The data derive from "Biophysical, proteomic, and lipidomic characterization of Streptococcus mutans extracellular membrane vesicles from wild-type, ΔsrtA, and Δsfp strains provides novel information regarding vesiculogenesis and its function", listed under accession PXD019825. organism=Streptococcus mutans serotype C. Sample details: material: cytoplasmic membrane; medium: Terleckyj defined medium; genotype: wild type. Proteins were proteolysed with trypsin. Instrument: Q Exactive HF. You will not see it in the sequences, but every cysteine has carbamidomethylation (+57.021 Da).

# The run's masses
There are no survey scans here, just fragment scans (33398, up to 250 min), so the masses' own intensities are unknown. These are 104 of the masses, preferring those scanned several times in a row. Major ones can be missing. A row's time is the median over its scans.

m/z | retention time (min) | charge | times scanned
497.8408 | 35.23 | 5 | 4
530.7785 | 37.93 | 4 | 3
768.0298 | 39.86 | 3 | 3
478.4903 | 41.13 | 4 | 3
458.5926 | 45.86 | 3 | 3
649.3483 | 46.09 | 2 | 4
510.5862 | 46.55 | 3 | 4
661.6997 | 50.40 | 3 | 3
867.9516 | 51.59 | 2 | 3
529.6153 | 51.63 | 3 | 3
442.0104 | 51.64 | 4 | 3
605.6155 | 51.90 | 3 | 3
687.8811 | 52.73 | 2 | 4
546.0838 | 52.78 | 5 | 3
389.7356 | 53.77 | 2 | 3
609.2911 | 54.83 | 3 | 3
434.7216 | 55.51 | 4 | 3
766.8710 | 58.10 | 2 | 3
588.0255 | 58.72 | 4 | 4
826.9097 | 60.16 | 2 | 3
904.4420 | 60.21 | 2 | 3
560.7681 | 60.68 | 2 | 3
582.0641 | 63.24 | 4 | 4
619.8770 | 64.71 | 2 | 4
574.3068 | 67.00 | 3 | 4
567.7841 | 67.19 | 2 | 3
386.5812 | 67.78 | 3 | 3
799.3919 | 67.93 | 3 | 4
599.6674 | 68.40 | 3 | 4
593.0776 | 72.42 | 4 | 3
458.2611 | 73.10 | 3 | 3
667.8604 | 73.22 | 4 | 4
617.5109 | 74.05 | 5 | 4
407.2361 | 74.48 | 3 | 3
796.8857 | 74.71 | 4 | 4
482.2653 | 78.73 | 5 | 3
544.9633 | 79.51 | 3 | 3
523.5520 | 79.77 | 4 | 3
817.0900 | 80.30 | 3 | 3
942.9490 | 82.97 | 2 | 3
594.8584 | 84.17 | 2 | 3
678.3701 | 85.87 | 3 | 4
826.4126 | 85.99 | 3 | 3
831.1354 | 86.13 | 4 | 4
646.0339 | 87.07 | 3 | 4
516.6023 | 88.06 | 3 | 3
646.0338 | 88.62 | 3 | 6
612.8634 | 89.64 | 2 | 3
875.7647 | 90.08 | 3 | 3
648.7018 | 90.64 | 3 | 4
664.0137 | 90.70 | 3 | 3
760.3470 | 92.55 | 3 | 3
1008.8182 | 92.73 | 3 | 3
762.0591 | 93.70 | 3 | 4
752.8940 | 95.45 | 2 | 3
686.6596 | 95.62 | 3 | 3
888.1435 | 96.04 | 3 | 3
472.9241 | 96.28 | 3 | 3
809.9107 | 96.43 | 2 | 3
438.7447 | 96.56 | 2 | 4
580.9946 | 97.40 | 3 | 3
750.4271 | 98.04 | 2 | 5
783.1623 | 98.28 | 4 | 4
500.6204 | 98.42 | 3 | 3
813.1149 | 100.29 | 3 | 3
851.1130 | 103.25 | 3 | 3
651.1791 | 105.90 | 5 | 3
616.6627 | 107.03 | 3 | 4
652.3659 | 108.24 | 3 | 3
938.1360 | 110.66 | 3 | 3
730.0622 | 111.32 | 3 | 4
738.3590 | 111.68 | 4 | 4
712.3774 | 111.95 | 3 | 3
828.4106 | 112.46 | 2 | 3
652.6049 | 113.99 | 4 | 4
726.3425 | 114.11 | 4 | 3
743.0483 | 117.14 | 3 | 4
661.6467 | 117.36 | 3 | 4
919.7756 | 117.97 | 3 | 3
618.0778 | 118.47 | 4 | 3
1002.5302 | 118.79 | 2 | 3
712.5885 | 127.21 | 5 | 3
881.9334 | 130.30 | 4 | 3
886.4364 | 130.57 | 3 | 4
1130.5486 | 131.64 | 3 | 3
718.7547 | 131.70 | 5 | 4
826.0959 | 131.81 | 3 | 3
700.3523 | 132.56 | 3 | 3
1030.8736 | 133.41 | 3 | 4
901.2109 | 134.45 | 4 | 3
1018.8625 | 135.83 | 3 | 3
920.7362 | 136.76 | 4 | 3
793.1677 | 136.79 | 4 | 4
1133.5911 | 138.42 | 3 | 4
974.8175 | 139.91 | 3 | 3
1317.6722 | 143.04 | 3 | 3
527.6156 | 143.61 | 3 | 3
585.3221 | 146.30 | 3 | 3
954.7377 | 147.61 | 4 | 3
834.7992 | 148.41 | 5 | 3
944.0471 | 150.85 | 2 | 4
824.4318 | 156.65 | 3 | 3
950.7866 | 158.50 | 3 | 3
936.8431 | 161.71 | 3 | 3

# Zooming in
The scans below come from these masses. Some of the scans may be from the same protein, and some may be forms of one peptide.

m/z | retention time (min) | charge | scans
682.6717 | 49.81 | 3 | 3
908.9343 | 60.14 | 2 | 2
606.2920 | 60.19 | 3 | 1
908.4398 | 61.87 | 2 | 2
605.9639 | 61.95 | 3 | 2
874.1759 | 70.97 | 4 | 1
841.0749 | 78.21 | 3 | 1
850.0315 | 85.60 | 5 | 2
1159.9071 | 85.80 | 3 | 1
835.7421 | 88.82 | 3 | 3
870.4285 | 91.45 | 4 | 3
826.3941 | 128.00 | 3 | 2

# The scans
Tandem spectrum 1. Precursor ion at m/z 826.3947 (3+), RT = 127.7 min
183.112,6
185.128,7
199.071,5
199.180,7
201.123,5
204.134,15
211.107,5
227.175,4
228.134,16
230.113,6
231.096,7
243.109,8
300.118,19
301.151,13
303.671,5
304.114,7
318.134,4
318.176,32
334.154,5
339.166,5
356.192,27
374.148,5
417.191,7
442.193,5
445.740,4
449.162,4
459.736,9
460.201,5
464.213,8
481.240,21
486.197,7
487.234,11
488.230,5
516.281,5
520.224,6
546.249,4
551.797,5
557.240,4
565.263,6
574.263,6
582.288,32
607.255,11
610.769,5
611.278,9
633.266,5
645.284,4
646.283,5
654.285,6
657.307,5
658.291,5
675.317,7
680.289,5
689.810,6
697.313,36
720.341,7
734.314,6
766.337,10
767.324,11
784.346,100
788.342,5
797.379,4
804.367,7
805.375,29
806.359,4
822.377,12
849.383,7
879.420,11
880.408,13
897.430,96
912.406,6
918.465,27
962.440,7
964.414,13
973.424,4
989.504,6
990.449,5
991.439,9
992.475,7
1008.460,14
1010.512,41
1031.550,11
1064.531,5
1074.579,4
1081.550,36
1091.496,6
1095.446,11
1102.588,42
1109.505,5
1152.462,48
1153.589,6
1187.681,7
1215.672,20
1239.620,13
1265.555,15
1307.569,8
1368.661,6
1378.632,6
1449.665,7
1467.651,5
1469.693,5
Proposed peptide: LNQMSTFWTESAAILSDTYNGK (very high, 99%)
From: Maltose/maltodextrin ABC transporter, sugar-binding protein MalX (malX, Q8DT28)
Labelled peaks:
- 204.134: y2+
- 318.176: y3+
- 481.240: y4+
- 582.288: y5+
- 697.313: y6+
- 784.346: y7+
- 897.430: y8+
- 1010.512: y9+
- 1081.550: y10+
- 1239.620: y12+
- 1368.661: y13+
- 228.134: b2+
- 356.192: b3+
- 487.234: b4+
- 574.263: b5+
- 675.317: b6+
- 822.377: b7+
- 1008.460: b8+
- 1109.505: b9+
- 1467.651: b13+
- 301.151: y3-NH3+
- 464.213: y4-NH3+
- 565.263: y5-NH3+
- 680.289: y6-NH3+
- 766.337: y7-H2O+
- 767.324: y7-NH3+
- 879.420: y8-H2O+
- 880.408: y8-NH3+
- 1064.531: y10-NH3+
- 211.107: b2-NH3+
- 339.166: b3-NH3+
- 557.240: b5-NH3+
- 657.307: b6-H2O+
- 658.291: b6-NH3+
- 804.367: b7-H2O+
- 990.449: b8-H2O+
- 991.439: b8-NH3+
- 1091.496: b9-H2O+
- 1307.569: b11-H2O+
- 183.112: int LS-H2O
- 185.128: int AI
- 199.180: int IL-CO
- 201.123: int LS
- 227.175: int IL
- 230.113: int SAA
- 231.096: int TE
- 243.109: int NQ
- 304.114: int SDT
- 334.154: int FW
- 374.148: int NQM

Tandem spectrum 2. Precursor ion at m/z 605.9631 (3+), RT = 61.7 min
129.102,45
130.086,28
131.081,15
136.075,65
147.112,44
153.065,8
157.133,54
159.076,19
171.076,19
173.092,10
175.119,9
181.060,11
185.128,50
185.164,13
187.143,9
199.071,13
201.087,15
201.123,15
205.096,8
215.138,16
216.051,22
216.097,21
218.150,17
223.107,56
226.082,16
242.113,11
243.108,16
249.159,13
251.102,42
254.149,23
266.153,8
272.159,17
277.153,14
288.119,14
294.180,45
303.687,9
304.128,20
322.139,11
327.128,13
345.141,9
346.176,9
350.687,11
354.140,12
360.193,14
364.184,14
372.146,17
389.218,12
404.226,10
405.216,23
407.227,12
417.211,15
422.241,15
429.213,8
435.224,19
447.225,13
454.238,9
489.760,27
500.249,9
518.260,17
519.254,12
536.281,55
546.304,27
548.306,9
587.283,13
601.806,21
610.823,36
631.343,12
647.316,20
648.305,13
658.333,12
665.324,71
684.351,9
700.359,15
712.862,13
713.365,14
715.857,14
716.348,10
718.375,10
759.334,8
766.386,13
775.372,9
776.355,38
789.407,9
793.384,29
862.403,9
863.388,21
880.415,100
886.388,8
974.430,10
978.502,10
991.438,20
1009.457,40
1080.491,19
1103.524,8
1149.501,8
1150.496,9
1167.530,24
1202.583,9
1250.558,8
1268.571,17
Proposed peptide: LASYLTSAESQENQFK (very high, 99%)
From: Maltose/maltodextrin ABC transporter, sugar-binding protein MalX (malX, Q8DT28)
Labelled peaks:
- 147.112: y1+
- 294.180: y2+
- 422.241: y3+
- 536.281: y4+
- 665.324: y5+
- 793.384: y6+
- 880.415: y7+
- 1009.457: y8+
- 1080.491: y9+
- 1167.530: y10+
- 1268.571: y11+
- 185.128: b2+
- 272.159: b3+
- 435.224: b4+
- 548.306: b5+
- 129.102: y1-H2O+
- 130.086: y1-NH3+
- 277.153: y2-NH3+
- 404.226: y3-H2O+
- 405.216: y3-NH3+
- 519.254: y4-NH3+
- 647.316: y5-H2O+
- 775.372: y6-H2O+
- 776.355: y6-NH3+
- 862.403: y7-H2O+
- 863.388: y7-NH3+
- 991.438: y8-H2O+
- 1150.496: y10-NH3+
- 1250.558: y11-H2O+
- 254.149: b3-H2O+
- 417.211: b4-H2O+
- 631.343: b6-H2O+
- 718.375: b7-H2O+
- 789.407: b8-H2O+
- 157.133: a2+
- 407.227: a4+
- 131.081: int AS-CO
- 159.076: int AS
- 173.092: int AE-CO
- 187.143: int LT-CO
- 201.087: int AE
- 215.138: int LT
- 216.097: int SQ
- 223.107: int SY-CO
- 243.108: int NQ
- 251.102: int SY
- 288.119: int SAE
- 304.128: int ASY-H2O
- 322.139: int ASY
- 327.128: int ESQ-H2O
- 345.141: int ESQ
- 346.176: int SYL-H2O
- 364.184: int SYL
- 136.075: immonium Y

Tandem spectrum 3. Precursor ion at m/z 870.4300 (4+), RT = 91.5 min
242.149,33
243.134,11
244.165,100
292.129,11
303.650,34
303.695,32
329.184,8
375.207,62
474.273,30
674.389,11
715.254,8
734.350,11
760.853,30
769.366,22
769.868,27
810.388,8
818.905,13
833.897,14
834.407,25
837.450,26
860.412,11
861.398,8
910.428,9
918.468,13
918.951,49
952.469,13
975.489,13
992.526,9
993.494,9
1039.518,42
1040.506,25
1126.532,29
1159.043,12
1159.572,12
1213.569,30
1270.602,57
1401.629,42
Proposed peptide: TVQNSDTVKN(deam)HELAQAVIQMGSSSDYTVVMPK (low, 45%); or TVQN(deam)SDTVKNHELAQAVIQMGSSSDYTVVMPK (low, 40%); or TVQ(deam)NSDTVKNHELAQAVIQMGSSSDYTVVMPK (very low, 5%)
From: Maltose/maltodextrin ABC transporter, sugar-binding protein MalX (malX, Q8DT28)
Labelled peaks for the first candidate:
- 244.165: y2+
- 375.207: y3+
- 474.273: y4+
- 674.389: y6+
- 837.450: y7+
- 952.469: y8+
- 1039.518: y9+
- 1126.532: y10+
- 1213.569: y11+
- 1270.602: y12+
- 1401.629: y13+
- 329.184: b3+
- 734.350: b13++
- 769.868: b14++
- 833.897: b15++
- 918.951: b17++
- 975.489: b18++
- 760.853: b14-H2O++
- 860.412: b16-H2O++
- 910.428: b17-NH3++
- 242.149: int IQ
- 243.134: int EL

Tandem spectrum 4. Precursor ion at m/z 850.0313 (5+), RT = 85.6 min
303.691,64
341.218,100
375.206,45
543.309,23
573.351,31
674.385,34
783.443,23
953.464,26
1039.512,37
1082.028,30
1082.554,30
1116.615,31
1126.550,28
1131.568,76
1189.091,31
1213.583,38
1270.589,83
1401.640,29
Proposed peptide: NIIPSNKTVQNSDTVKNHELAQAVIQMGSSSDYTVVMPK selected as M+2 (very low, 25%); or NIIPSNKTVQNSDTVKN(deam)HELAQAVIQMGSSSDYTVVMPK selected as M+1 (very low, 10%); or NIIPSN(deam)KTVQNSDTVKNHELAQAVIQMGSSSDYTVVMPK selected as M+1 (very low, 10%); or NIIPSNKTVQN(deam)SDTVKNHELAQAVIQMGSSSDYTVVMPK selected as M+1 (very low, 10%)
From: Maltose/maltodextrin ABC transporter, sugar-binding protein MalX (malX, Q8DT28), if the peptide is right
Labelled peaks for the first candidate:
- 375.206: y3+
- 573.351: y5+
- 674.385: y6+
- 1039.512: y9+
- 1126.550: y10+
- 1213.583: y11+
- 1270.589: y12+
- 1401.640: y13+
- 341.218: b3+

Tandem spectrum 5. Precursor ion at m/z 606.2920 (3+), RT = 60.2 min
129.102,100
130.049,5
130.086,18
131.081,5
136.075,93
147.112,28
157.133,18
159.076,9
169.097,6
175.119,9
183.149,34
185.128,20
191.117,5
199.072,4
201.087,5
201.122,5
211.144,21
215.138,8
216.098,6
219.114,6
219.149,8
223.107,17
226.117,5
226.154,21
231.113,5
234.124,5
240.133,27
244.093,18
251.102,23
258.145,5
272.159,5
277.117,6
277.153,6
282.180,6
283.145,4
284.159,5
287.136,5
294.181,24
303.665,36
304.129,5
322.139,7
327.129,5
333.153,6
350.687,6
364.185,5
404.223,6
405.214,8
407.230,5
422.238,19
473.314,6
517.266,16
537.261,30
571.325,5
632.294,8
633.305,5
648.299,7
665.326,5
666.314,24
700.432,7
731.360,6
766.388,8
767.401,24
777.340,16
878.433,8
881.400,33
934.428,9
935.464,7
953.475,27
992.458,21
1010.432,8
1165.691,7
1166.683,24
Compared with scan 2, this peptide measures about 0.99 Da heavier. The peaks in common include scan 2's b2+, b3+, y1+, y2+ and y3+. Shifted by that mass: scan 2's y4+ to 537.261, y5+ to 666.314, y7+ to 881.400, y8+ to 1010.432.
Proposed peptide: LASYLTSAESQEN(deam)QFK (high, 95%)
From: Maltose/maltodextrin ABC transporter, sugar-binding protein MalX (malX, Q8DT28)
Labelled peaks:
- 147.112: y1+
- 294.181: y2+
- 422.238: y3+
- 537.261: y4+
- 666.314: y5+
- 881.400: y7+
- 1010.432: y8+
- 185.128: b2+
- 272.159: b3+
- 129.102: y1-H2O+
- 130.086: y1-NH3+
- 277.153: y2-NH3+
- 405.214: y3-NH3+
- 648.299: y5-H2O+
- 777.340: y6-NH3+
- 157.133: a2+
- 304.129: int ASY-H2O
- 322.139: int ASY
- 364.185: int SYL
- 136.075: immonium Y

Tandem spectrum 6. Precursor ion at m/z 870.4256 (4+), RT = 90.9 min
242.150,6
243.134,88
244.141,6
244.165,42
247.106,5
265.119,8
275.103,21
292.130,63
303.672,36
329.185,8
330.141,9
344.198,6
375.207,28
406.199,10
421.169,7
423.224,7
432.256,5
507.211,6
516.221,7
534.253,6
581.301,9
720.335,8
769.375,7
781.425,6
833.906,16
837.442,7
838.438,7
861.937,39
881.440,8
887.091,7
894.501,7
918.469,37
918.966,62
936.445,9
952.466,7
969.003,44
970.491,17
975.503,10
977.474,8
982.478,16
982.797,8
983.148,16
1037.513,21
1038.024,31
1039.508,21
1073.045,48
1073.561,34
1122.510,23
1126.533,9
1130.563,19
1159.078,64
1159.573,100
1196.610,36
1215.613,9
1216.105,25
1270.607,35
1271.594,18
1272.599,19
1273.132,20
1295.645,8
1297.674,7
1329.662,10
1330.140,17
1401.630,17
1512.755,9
Proposed peptide: TVQNSDTVKNHELAQ(deam)AVIQMGSSSDYTVVMPK (very low, 35%); or TVQNSDTVKN(deam)HELAQAVIQMGSSSDYTVVMPK (very low, 25%); or TVQN(deam)SDTVKNHELAQAVIQMGSSSDYTVVMPK (very low, 20%)
From: Maltose/maltodextrin ABC transporter, sugar-binding protein MalX (malX, Q8DT28), if the peptide is right
Labelled peaks for the first candidate:
- 244.165: y2+
- 375.207: y3+
- 837.442: y7+
- 952.466: y8+
- 1039.508: y9+
- 1126.533: y10+
- 1270.607: y12+
- 1401.630: y13+
- 329.185: b3+
- 769.375: b14++
- 833.906: b15++
- 918.966: b17++
- 975.503: b18++
- 330.141: int QNS

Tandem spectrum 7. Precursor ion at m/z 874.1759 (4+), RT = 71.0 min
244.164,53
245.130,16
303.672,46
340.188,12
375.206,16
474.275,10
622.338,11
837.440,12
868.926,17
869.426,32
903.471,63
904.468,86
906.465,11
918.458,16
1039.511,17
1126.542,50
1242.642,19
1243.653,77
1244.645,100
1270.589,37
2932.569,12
Proposed peptide: TVQNSDTVKNHELAQAVIQM(ox)GSSSDYTVVMPK (high, 90%)
From: Maltose/maltodextrin ABC transporter, sugar-binding protein MalX (malX, Q8DT28)
Labelled peaks:
- 244.164: y2+
- 375.206: y3+
- 474.275: y4+
- 837.440: y7+
- 1039.511: y9+
- 1126.542: y10+
- 1270.589: y12+
- 868.926: b16++
- 918.458: b17++
- 869.426: b16++ 13C

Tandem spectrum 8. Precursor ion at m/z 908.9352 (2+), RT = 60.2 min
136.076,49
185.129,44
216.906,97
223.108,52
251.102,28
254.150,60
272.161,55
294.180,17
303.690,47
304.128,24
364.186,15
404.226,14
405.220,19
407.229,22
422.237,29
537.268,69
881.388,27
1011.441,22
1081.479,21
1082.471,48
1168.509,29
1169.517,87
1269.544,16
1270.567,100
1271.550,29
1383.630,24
The same neutral mass as scan 5, at another charge and at about the same time. The peaks in common include scan 5's b2+, b3+, y2+, y3+, y4+ and y7+.
Proposed peptide: LASYLTSAESQEN(deam)QFK (very high, 98%)
From: Maltose/maltodextrin ABC transporter, sugar-binding protein MalX (malX, Q8DT28)
Labelled peaks:
- 294.180: y2+
- 422.237: y3+
- 537.268: y4+
- 881.388: y7+
- 1081.479: y9+
- 1168.509: y10+
- 1269.544: y11+
- 185.129: b2+
- 272.161: b3+
- 404.226: y3-H2O+
- 405.220: y3-NH3+
- 254.150: b3-H2O+
- 223.108: int SY-CO
- 251.102: int SY
- 364.186: int SYL
- 136.076: immonium Y

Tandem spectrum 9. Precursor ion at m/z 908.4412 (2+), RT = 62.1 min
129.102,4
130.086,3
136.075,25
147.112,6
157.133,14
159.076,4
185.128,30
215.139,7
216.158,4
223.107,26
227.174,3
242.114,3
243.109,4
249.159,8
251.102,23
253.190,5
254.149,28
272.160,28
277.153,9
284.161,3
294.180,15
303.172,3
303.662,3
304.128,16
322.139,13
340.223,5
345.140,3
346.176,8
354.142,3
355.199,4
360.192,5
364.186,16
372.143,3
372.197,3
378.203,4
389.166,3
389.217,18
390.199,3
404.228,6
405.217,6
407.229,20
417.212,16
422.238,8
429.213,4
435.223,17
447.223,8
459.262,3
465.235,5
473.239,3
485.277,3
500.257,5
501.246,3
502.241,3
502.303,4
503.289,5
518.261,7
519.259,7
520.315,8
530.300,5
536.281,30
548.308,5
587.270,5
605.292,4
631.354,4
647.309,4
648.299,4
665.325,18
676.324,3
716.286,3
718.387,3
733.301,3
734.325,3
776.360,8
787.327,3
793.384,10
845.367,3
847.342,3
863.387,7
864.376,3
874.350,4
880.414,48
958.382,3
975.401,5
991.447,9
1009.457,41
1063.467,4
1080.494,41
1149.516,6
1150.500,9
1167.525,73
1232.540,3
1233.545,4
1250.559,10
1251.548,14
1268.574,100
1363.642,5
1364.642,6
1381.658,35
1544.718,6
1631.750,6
The same neutral mass as scan 2, at another charge and at about the same time. Shared peaks include scan 2's y4+, y5+, y6+, y7+, y8+, y9+, y10+ and y11+.
Proposed peptide: LASYLTSAESQENQFK (very high, 99%)
From: Maltose/maltodextrin ABC transporter, sugar-binding protein MalX (malX, Q8DT28)
Labelled peaks:
- 147.112: y1+
- 294.180: y2+
- 422.238: y3+
- 536.281: y4+
- 665.325: y5+
- 793.384: y6+
- 880.414: y7+
- 1009.457: y8+
- 1080.494: y9+
- 1167.525: y10+
- 1268.574: y11+
- 1381.658: y12+
- 1544.718: y13+
- 1631.750: y14+
- 185.128: b2+
- 272.160: b3+
- 435.223: b4+
- 548.308: b5+
- 129.102: y1-H2O+
- 130.086: y1-NH3+
- 277.153: y2-NH3+
- 404.228: y3-H2O+
- 405.217: y3-NH3+
- 519.259: y4-NH3+
- 647.309: y5-H2O+
- 648.299: y5-NH3+
- 776.360: y6-NH3+
- 863.387: y7-NH3+
- 991.447: y8-H2O+
- 1063.467: y9-NH3+
- 1149.516: y10-H2O+
- 1150.500: y10-NH3+
- 1250.559: y11-H2O+
- 1251.548: y11-NH3+
- 1363.642: y12-H2O+
- 1364.642: y12-NH3+
- 254.149: b3-H2O+
- 417.212: b4-H2O+
- 530.300: b5-H2O+
- 157.133: a2+
- 407.229: a4+
- 520.315: a5+
- 159.076: int AS
- 215.139: int LT
- 223.107: int SY-CO
- 243.109: int NQ
- 251.102: int SY
- 304.128: int ASY-H2O
- 322.139: int ASY
- 345.140: int ESQ
- 346.176: int SYL-H2O
- 360.192: int YLT-H2O
- 364.186: int SYL
- 378.203: int YLT
- 389.166: int TSAE
- 465.235: int SYLT
- 136.075: immonium Y

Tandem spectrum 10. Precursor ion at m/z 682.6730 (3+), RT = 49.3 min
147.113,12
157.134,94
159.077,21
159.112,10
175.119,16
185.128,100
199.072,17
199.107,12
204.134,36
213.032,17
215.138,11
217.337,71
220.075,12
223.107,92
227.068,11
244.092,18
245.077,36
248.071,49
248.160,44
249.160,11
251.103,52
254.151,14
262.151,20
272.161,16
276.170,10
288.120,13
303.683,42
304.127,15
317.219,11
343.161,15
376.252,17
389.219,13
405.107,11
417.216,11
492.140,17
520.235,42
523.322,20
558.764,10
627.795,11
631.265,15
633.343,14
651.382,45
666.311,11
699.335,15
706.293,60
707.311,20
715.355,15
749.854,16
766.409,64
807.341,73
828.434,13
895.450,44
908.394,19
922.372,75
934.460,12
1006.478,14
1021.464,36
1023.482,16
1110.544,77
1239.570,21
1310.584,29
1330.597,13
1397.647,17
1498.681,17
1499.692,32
Against scan 8, the neutral mass is about 229.14 Da heavier. Recurring here: that scan's b2+ and b3+. Moved by the same mass: scan 8's y2+ to 523.322 (y4+ here), y3+ to 651.382 (y5+ here), y4+ to 766.409 (y6+ here), y7+ to 1110.544 (y9+ here), y10+ to 1397.647 (y12+ here).
Proposed peptide: LASYLTSAESQEN(deam)QFKTK (high, 95%)
From: Maltose/maltodextrin ABC transporter, sugar-binding protein MalX (malX, Q8DT28)
Labelled peaks:
- 147.113: y1+
- 248.160: y2+
- 376.252: y3+
- 523.322: y4+
- 651.382: y5+
- 766.409: y6+
- 895.450: y7+
- 1110.544: y9+
- 1239.570: y10+
- 1397.647: y12+
- 699.335: y12++
- 1498.681: y13+
- 749.854: y13++
- 185.128: b2+
- 272.161: b3+
- 1023.482: b10+
- 1006.478: y8-NH3+
- 254.151: b3-H2O+
- 417.216: b4-H2O+
- 157.134: a2+
- 288.120: int SAE

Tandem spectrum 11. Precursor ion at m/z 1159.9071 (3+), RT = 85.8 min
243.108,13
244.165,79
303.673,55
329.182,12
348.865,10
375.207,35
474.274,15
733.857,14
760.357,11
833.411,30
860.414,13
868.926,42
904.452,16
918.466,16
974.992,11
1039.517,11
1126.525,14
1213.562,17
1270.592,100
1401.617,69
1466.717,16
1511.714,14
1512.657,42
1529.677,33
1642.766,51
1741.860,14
Relative to scan 7, this peptide measures about 15.98 Da lighter. Shared peaks include that scan's b16++, b17++, y2+, y3+, y4+, y9+, y10+ and y12+.
Proposed peptide: TVQNSDTVKNHELAQAVIQMGSSSDYTVVMPK (high, 90%)
From: Maltose/maltodextrin ABC transporter, sugar-binding protein MalX (malX, Q8DT28)
Labelled peaks:
- 244.165: y2+
- 375.207: y3+
- 474.274: y4+
- 1039.517: y9+
- 1126.525: y10+
- 1213.562: y11+
- 1270.592: y12+
- 1401.617: y13+
- 1529.677: y14+
- 1642.766: y15+
- 1741.860: y16+
- 329.182: b3+
- 1466.717: b13+
- 733.857: b13++
- 833.411: b15++
- 868.926: b16++
- 918.466: b17++
- 974.992: b18++
- 1511.714: y14-H2O+
- 1512.657: y14-NH3+
- 860.414: b16-NH3++
- 243.108: int QN

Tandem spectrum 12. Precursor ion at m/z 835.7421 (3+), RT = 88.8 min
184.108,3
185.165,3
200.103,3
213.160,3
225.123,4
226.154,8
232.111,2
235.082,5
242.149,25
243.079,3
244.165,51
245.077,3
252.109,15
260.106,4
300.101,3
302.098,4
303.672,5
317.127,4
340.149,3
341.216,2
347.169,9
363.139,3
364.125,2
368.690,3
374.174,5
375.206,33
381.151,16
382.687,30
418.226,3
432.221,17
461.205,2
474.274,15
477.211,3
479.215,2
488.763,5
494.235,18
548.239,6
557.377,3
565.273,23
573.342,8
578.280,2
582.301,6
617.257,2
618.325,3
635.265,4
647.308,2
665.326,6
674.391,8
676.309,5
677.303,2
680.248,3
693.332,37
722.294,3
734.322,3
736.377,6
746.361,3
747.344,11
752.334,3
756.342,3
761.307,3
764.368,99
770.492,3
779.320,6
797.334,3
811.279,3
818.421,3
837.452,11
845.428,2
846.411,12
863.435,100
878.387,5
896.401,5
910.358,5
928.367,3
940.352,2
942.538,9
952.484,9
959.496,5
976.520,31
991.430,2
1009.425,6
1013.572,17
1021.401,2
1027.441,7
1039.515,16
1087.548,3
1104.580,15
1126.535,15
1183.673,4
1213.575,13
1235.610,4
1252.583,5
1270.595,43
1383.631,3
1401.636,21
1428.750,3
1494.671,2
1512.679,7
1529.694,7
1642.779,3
Relative to scan 11, this peptide measures about 972.49 Da lighter. The peaks in common include scan 11's y4+, y9+, y10+, y11+, y12+, y13+, y14+ and y15+. Shifted by that mass, divided by the ion's charge: scan 11's b15++ to 347.169 (b6++ here), b16++ to 382.687 (b7++ here), b17++ to 432.221 (b8++ here).
Proposed peptide: NHELAQAVIQMGSSSDYTVVMPK (very high, 99%)
From: Maltose/maltodextrin ABC transporter, sugar-binding protein MalX (malX, Q8DT28)
Labelled peaks:
- 244.165: y2+
- 375.206: y3+
- 474.274: y4+
- 573.342: y5+
- 674.391: y6+
- 837.452: y7+
- 952.484: y8+
- 1039.515: y9+
- 1126.535: y10+
- 1213.575: y11+
- 1270.595: y12+
- 1401.636: y13+
- 1529.694: y14+
- 1642.779: y15+
- 252.109: b2+
- 381.151: b3+
- 494.235: b4+
- 565.273: b5+
- 693.332: b6+
- 347.169: b6++
- 764.368: b7+
- 382.687: b7++
- 863.435: b8+
- 432.221: b8++
- 976.520: b9+
- 488.763: b9++
- 1104.580: b10+
- 1235.610: b11+
- 226.154: y2-H2O+
- 1252.583: y12-H2O+
- 1383.631: y13-H2O+
- 1512.679: y14-NH3+
- 756.342: y14-H2O++
- 235.082: b2-NH3+
- 363.139: b3-H2O+
- 364.125: b3-NH3+
- 477.211: b4-NH3+
- 676.309: b6-NH3+
- 746.361: b7-H2O+
- 747.344: b7-NH3+
- 374.174: b7-NH3++
- 845.428: b8-H2O+
- 846.411: b8-NH3+
- 959.496: b9-NH3+
- 1087.548: b10-NH3+
- 736.377: a7+
- 185.165: int VI-CO
- 200.103: int AQ
- 213.160: int VI
- 232.111: int QM-CO
- 242.149: int IQ
- 260.106: int QM
- 317.127: int QMG
- 341.216: int VIQ
- 479.215: int DYTV

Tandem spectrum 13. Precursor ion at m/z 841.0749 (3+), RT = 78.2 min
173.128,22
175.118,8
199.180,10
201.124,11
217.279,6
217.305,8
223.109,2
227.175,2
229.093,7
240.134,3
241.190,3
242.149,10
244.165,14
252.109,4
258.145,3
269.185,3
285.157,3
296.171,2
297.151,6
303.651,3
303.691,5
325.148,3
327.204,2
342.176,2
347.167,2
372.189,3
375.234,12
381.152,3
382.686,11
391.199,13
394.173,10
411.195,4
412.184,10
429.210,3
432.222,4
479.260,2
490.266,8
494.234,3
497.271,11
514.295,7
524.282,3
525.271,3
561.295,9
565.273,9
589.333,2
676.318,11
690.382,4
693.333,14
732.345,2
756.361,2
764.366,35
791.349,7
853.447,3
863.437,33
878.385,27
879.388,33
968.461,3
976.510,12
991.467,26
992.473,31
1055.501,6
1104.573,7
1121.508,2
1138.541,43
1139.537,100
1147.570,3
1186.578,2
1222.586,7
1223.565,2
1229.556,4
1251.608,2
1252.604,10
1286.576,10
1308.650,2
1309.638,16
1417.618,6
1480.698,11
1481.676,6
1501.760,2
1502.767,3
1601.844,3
Compared with scan 12, this peptide measures about 16.00 Da heavier. The peaks in common include that scan's b6++, b7+, b7++, b8+, b8++, b9+, b10+ and y2+. Moved by the same mass: scan 12's y3+ to 391.199, y4+ to 490.266, y5+ to 589.333, y6+ to 690.382, y7+ to 853.447.
Proposed peptide: NHELAQAVIQMGSSSDYTVVM(ox)PK (very high, 99%)
From: Maltose/maltodextrin ABC transporter, sugar-binding protein MalX (malX, Q8DT28)
Labelled peaks:
- 244.165: y2+
- 391.199: y3+
- 490.266: y4+
- 589.333: y5+
- 690.382: y6+
- 853.447: y7+
- 968.461: y8+
- 1055.501: y9+
- 1229.556: y11+
- 1286.576: y12+
- 1417.618: y13+
- 252.109: b2+
- 381.152: b3+
- 494.234: b4+
- 565.273: b5+
- 693.333: b6+
- 347.167: b6++
- 764.366: b7+
- 382.686: b7++
- 863.437: b8+
- 432.222: b8++
- 976.510: b9+
- 1104.573: b10+
- 1139.537: b21++
- 327.204: y3-CH4SO+
- 1222.586: y12-CH4SO+
- 676.318: b6-NH3+
- 173.128: int TV-CO
- 201.124: int TV
- 242.149: int IQ

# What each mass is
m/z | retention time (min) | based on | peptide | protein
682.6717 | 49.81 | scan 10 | LASYLTSAESQEN(deam)QFKTK | malX
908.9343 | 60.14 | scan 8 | LASYLTSAESQEN(deam)QFK | malX
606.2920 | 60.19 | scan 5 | LASYLTSAESQEN(deam)QFK | malX
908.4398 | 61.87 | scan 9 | LASYLTSAESQENQFK | malX
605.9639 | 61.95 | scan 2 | LASYLTSAESQENQFK | malX
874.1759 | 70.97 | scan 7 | TVQNSDTVKNHELAQAVIQM(ox)GSSSDYTVVMPK | malX
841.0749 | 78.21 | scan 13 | NHELAQAVIQMGSSSDYTVVM(ox)PK | malX
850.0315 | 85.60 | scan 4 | NIIPSNKTVQNSDTVKNHELAQAVIQMGSSSDYTVVMPK selected as M+2 (only a guess) | malX, if the peptide is right
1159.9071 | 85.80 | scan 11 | TVQNSDTVKNHELAQAVIQMGSSSDYTVVMPK | malX
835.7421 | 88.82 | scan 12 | NHELAQAVIQMGSSSDYTVVMPK | malX
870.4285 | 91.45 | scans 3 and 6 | TVQNSDTVKN(deam)HELAQAVIQMGSSSDYTVVMPK (site uncertain) | malX
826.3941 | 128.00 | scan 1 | LNQMSTFWTESAAILSDTYNGK | malX

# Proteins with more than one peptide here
- Scans 1, 2, 3, 5, 7, 8, 9, 10, 11, 12 and 13: 5 peptides of Maltose/maltodextrin ABC transporter, sugar-binding protein MalX (malX, Q8DT28). These scans cover residues 314-331 and 341-394 of its 415 residues. Scans 4 and 6 may belong here too.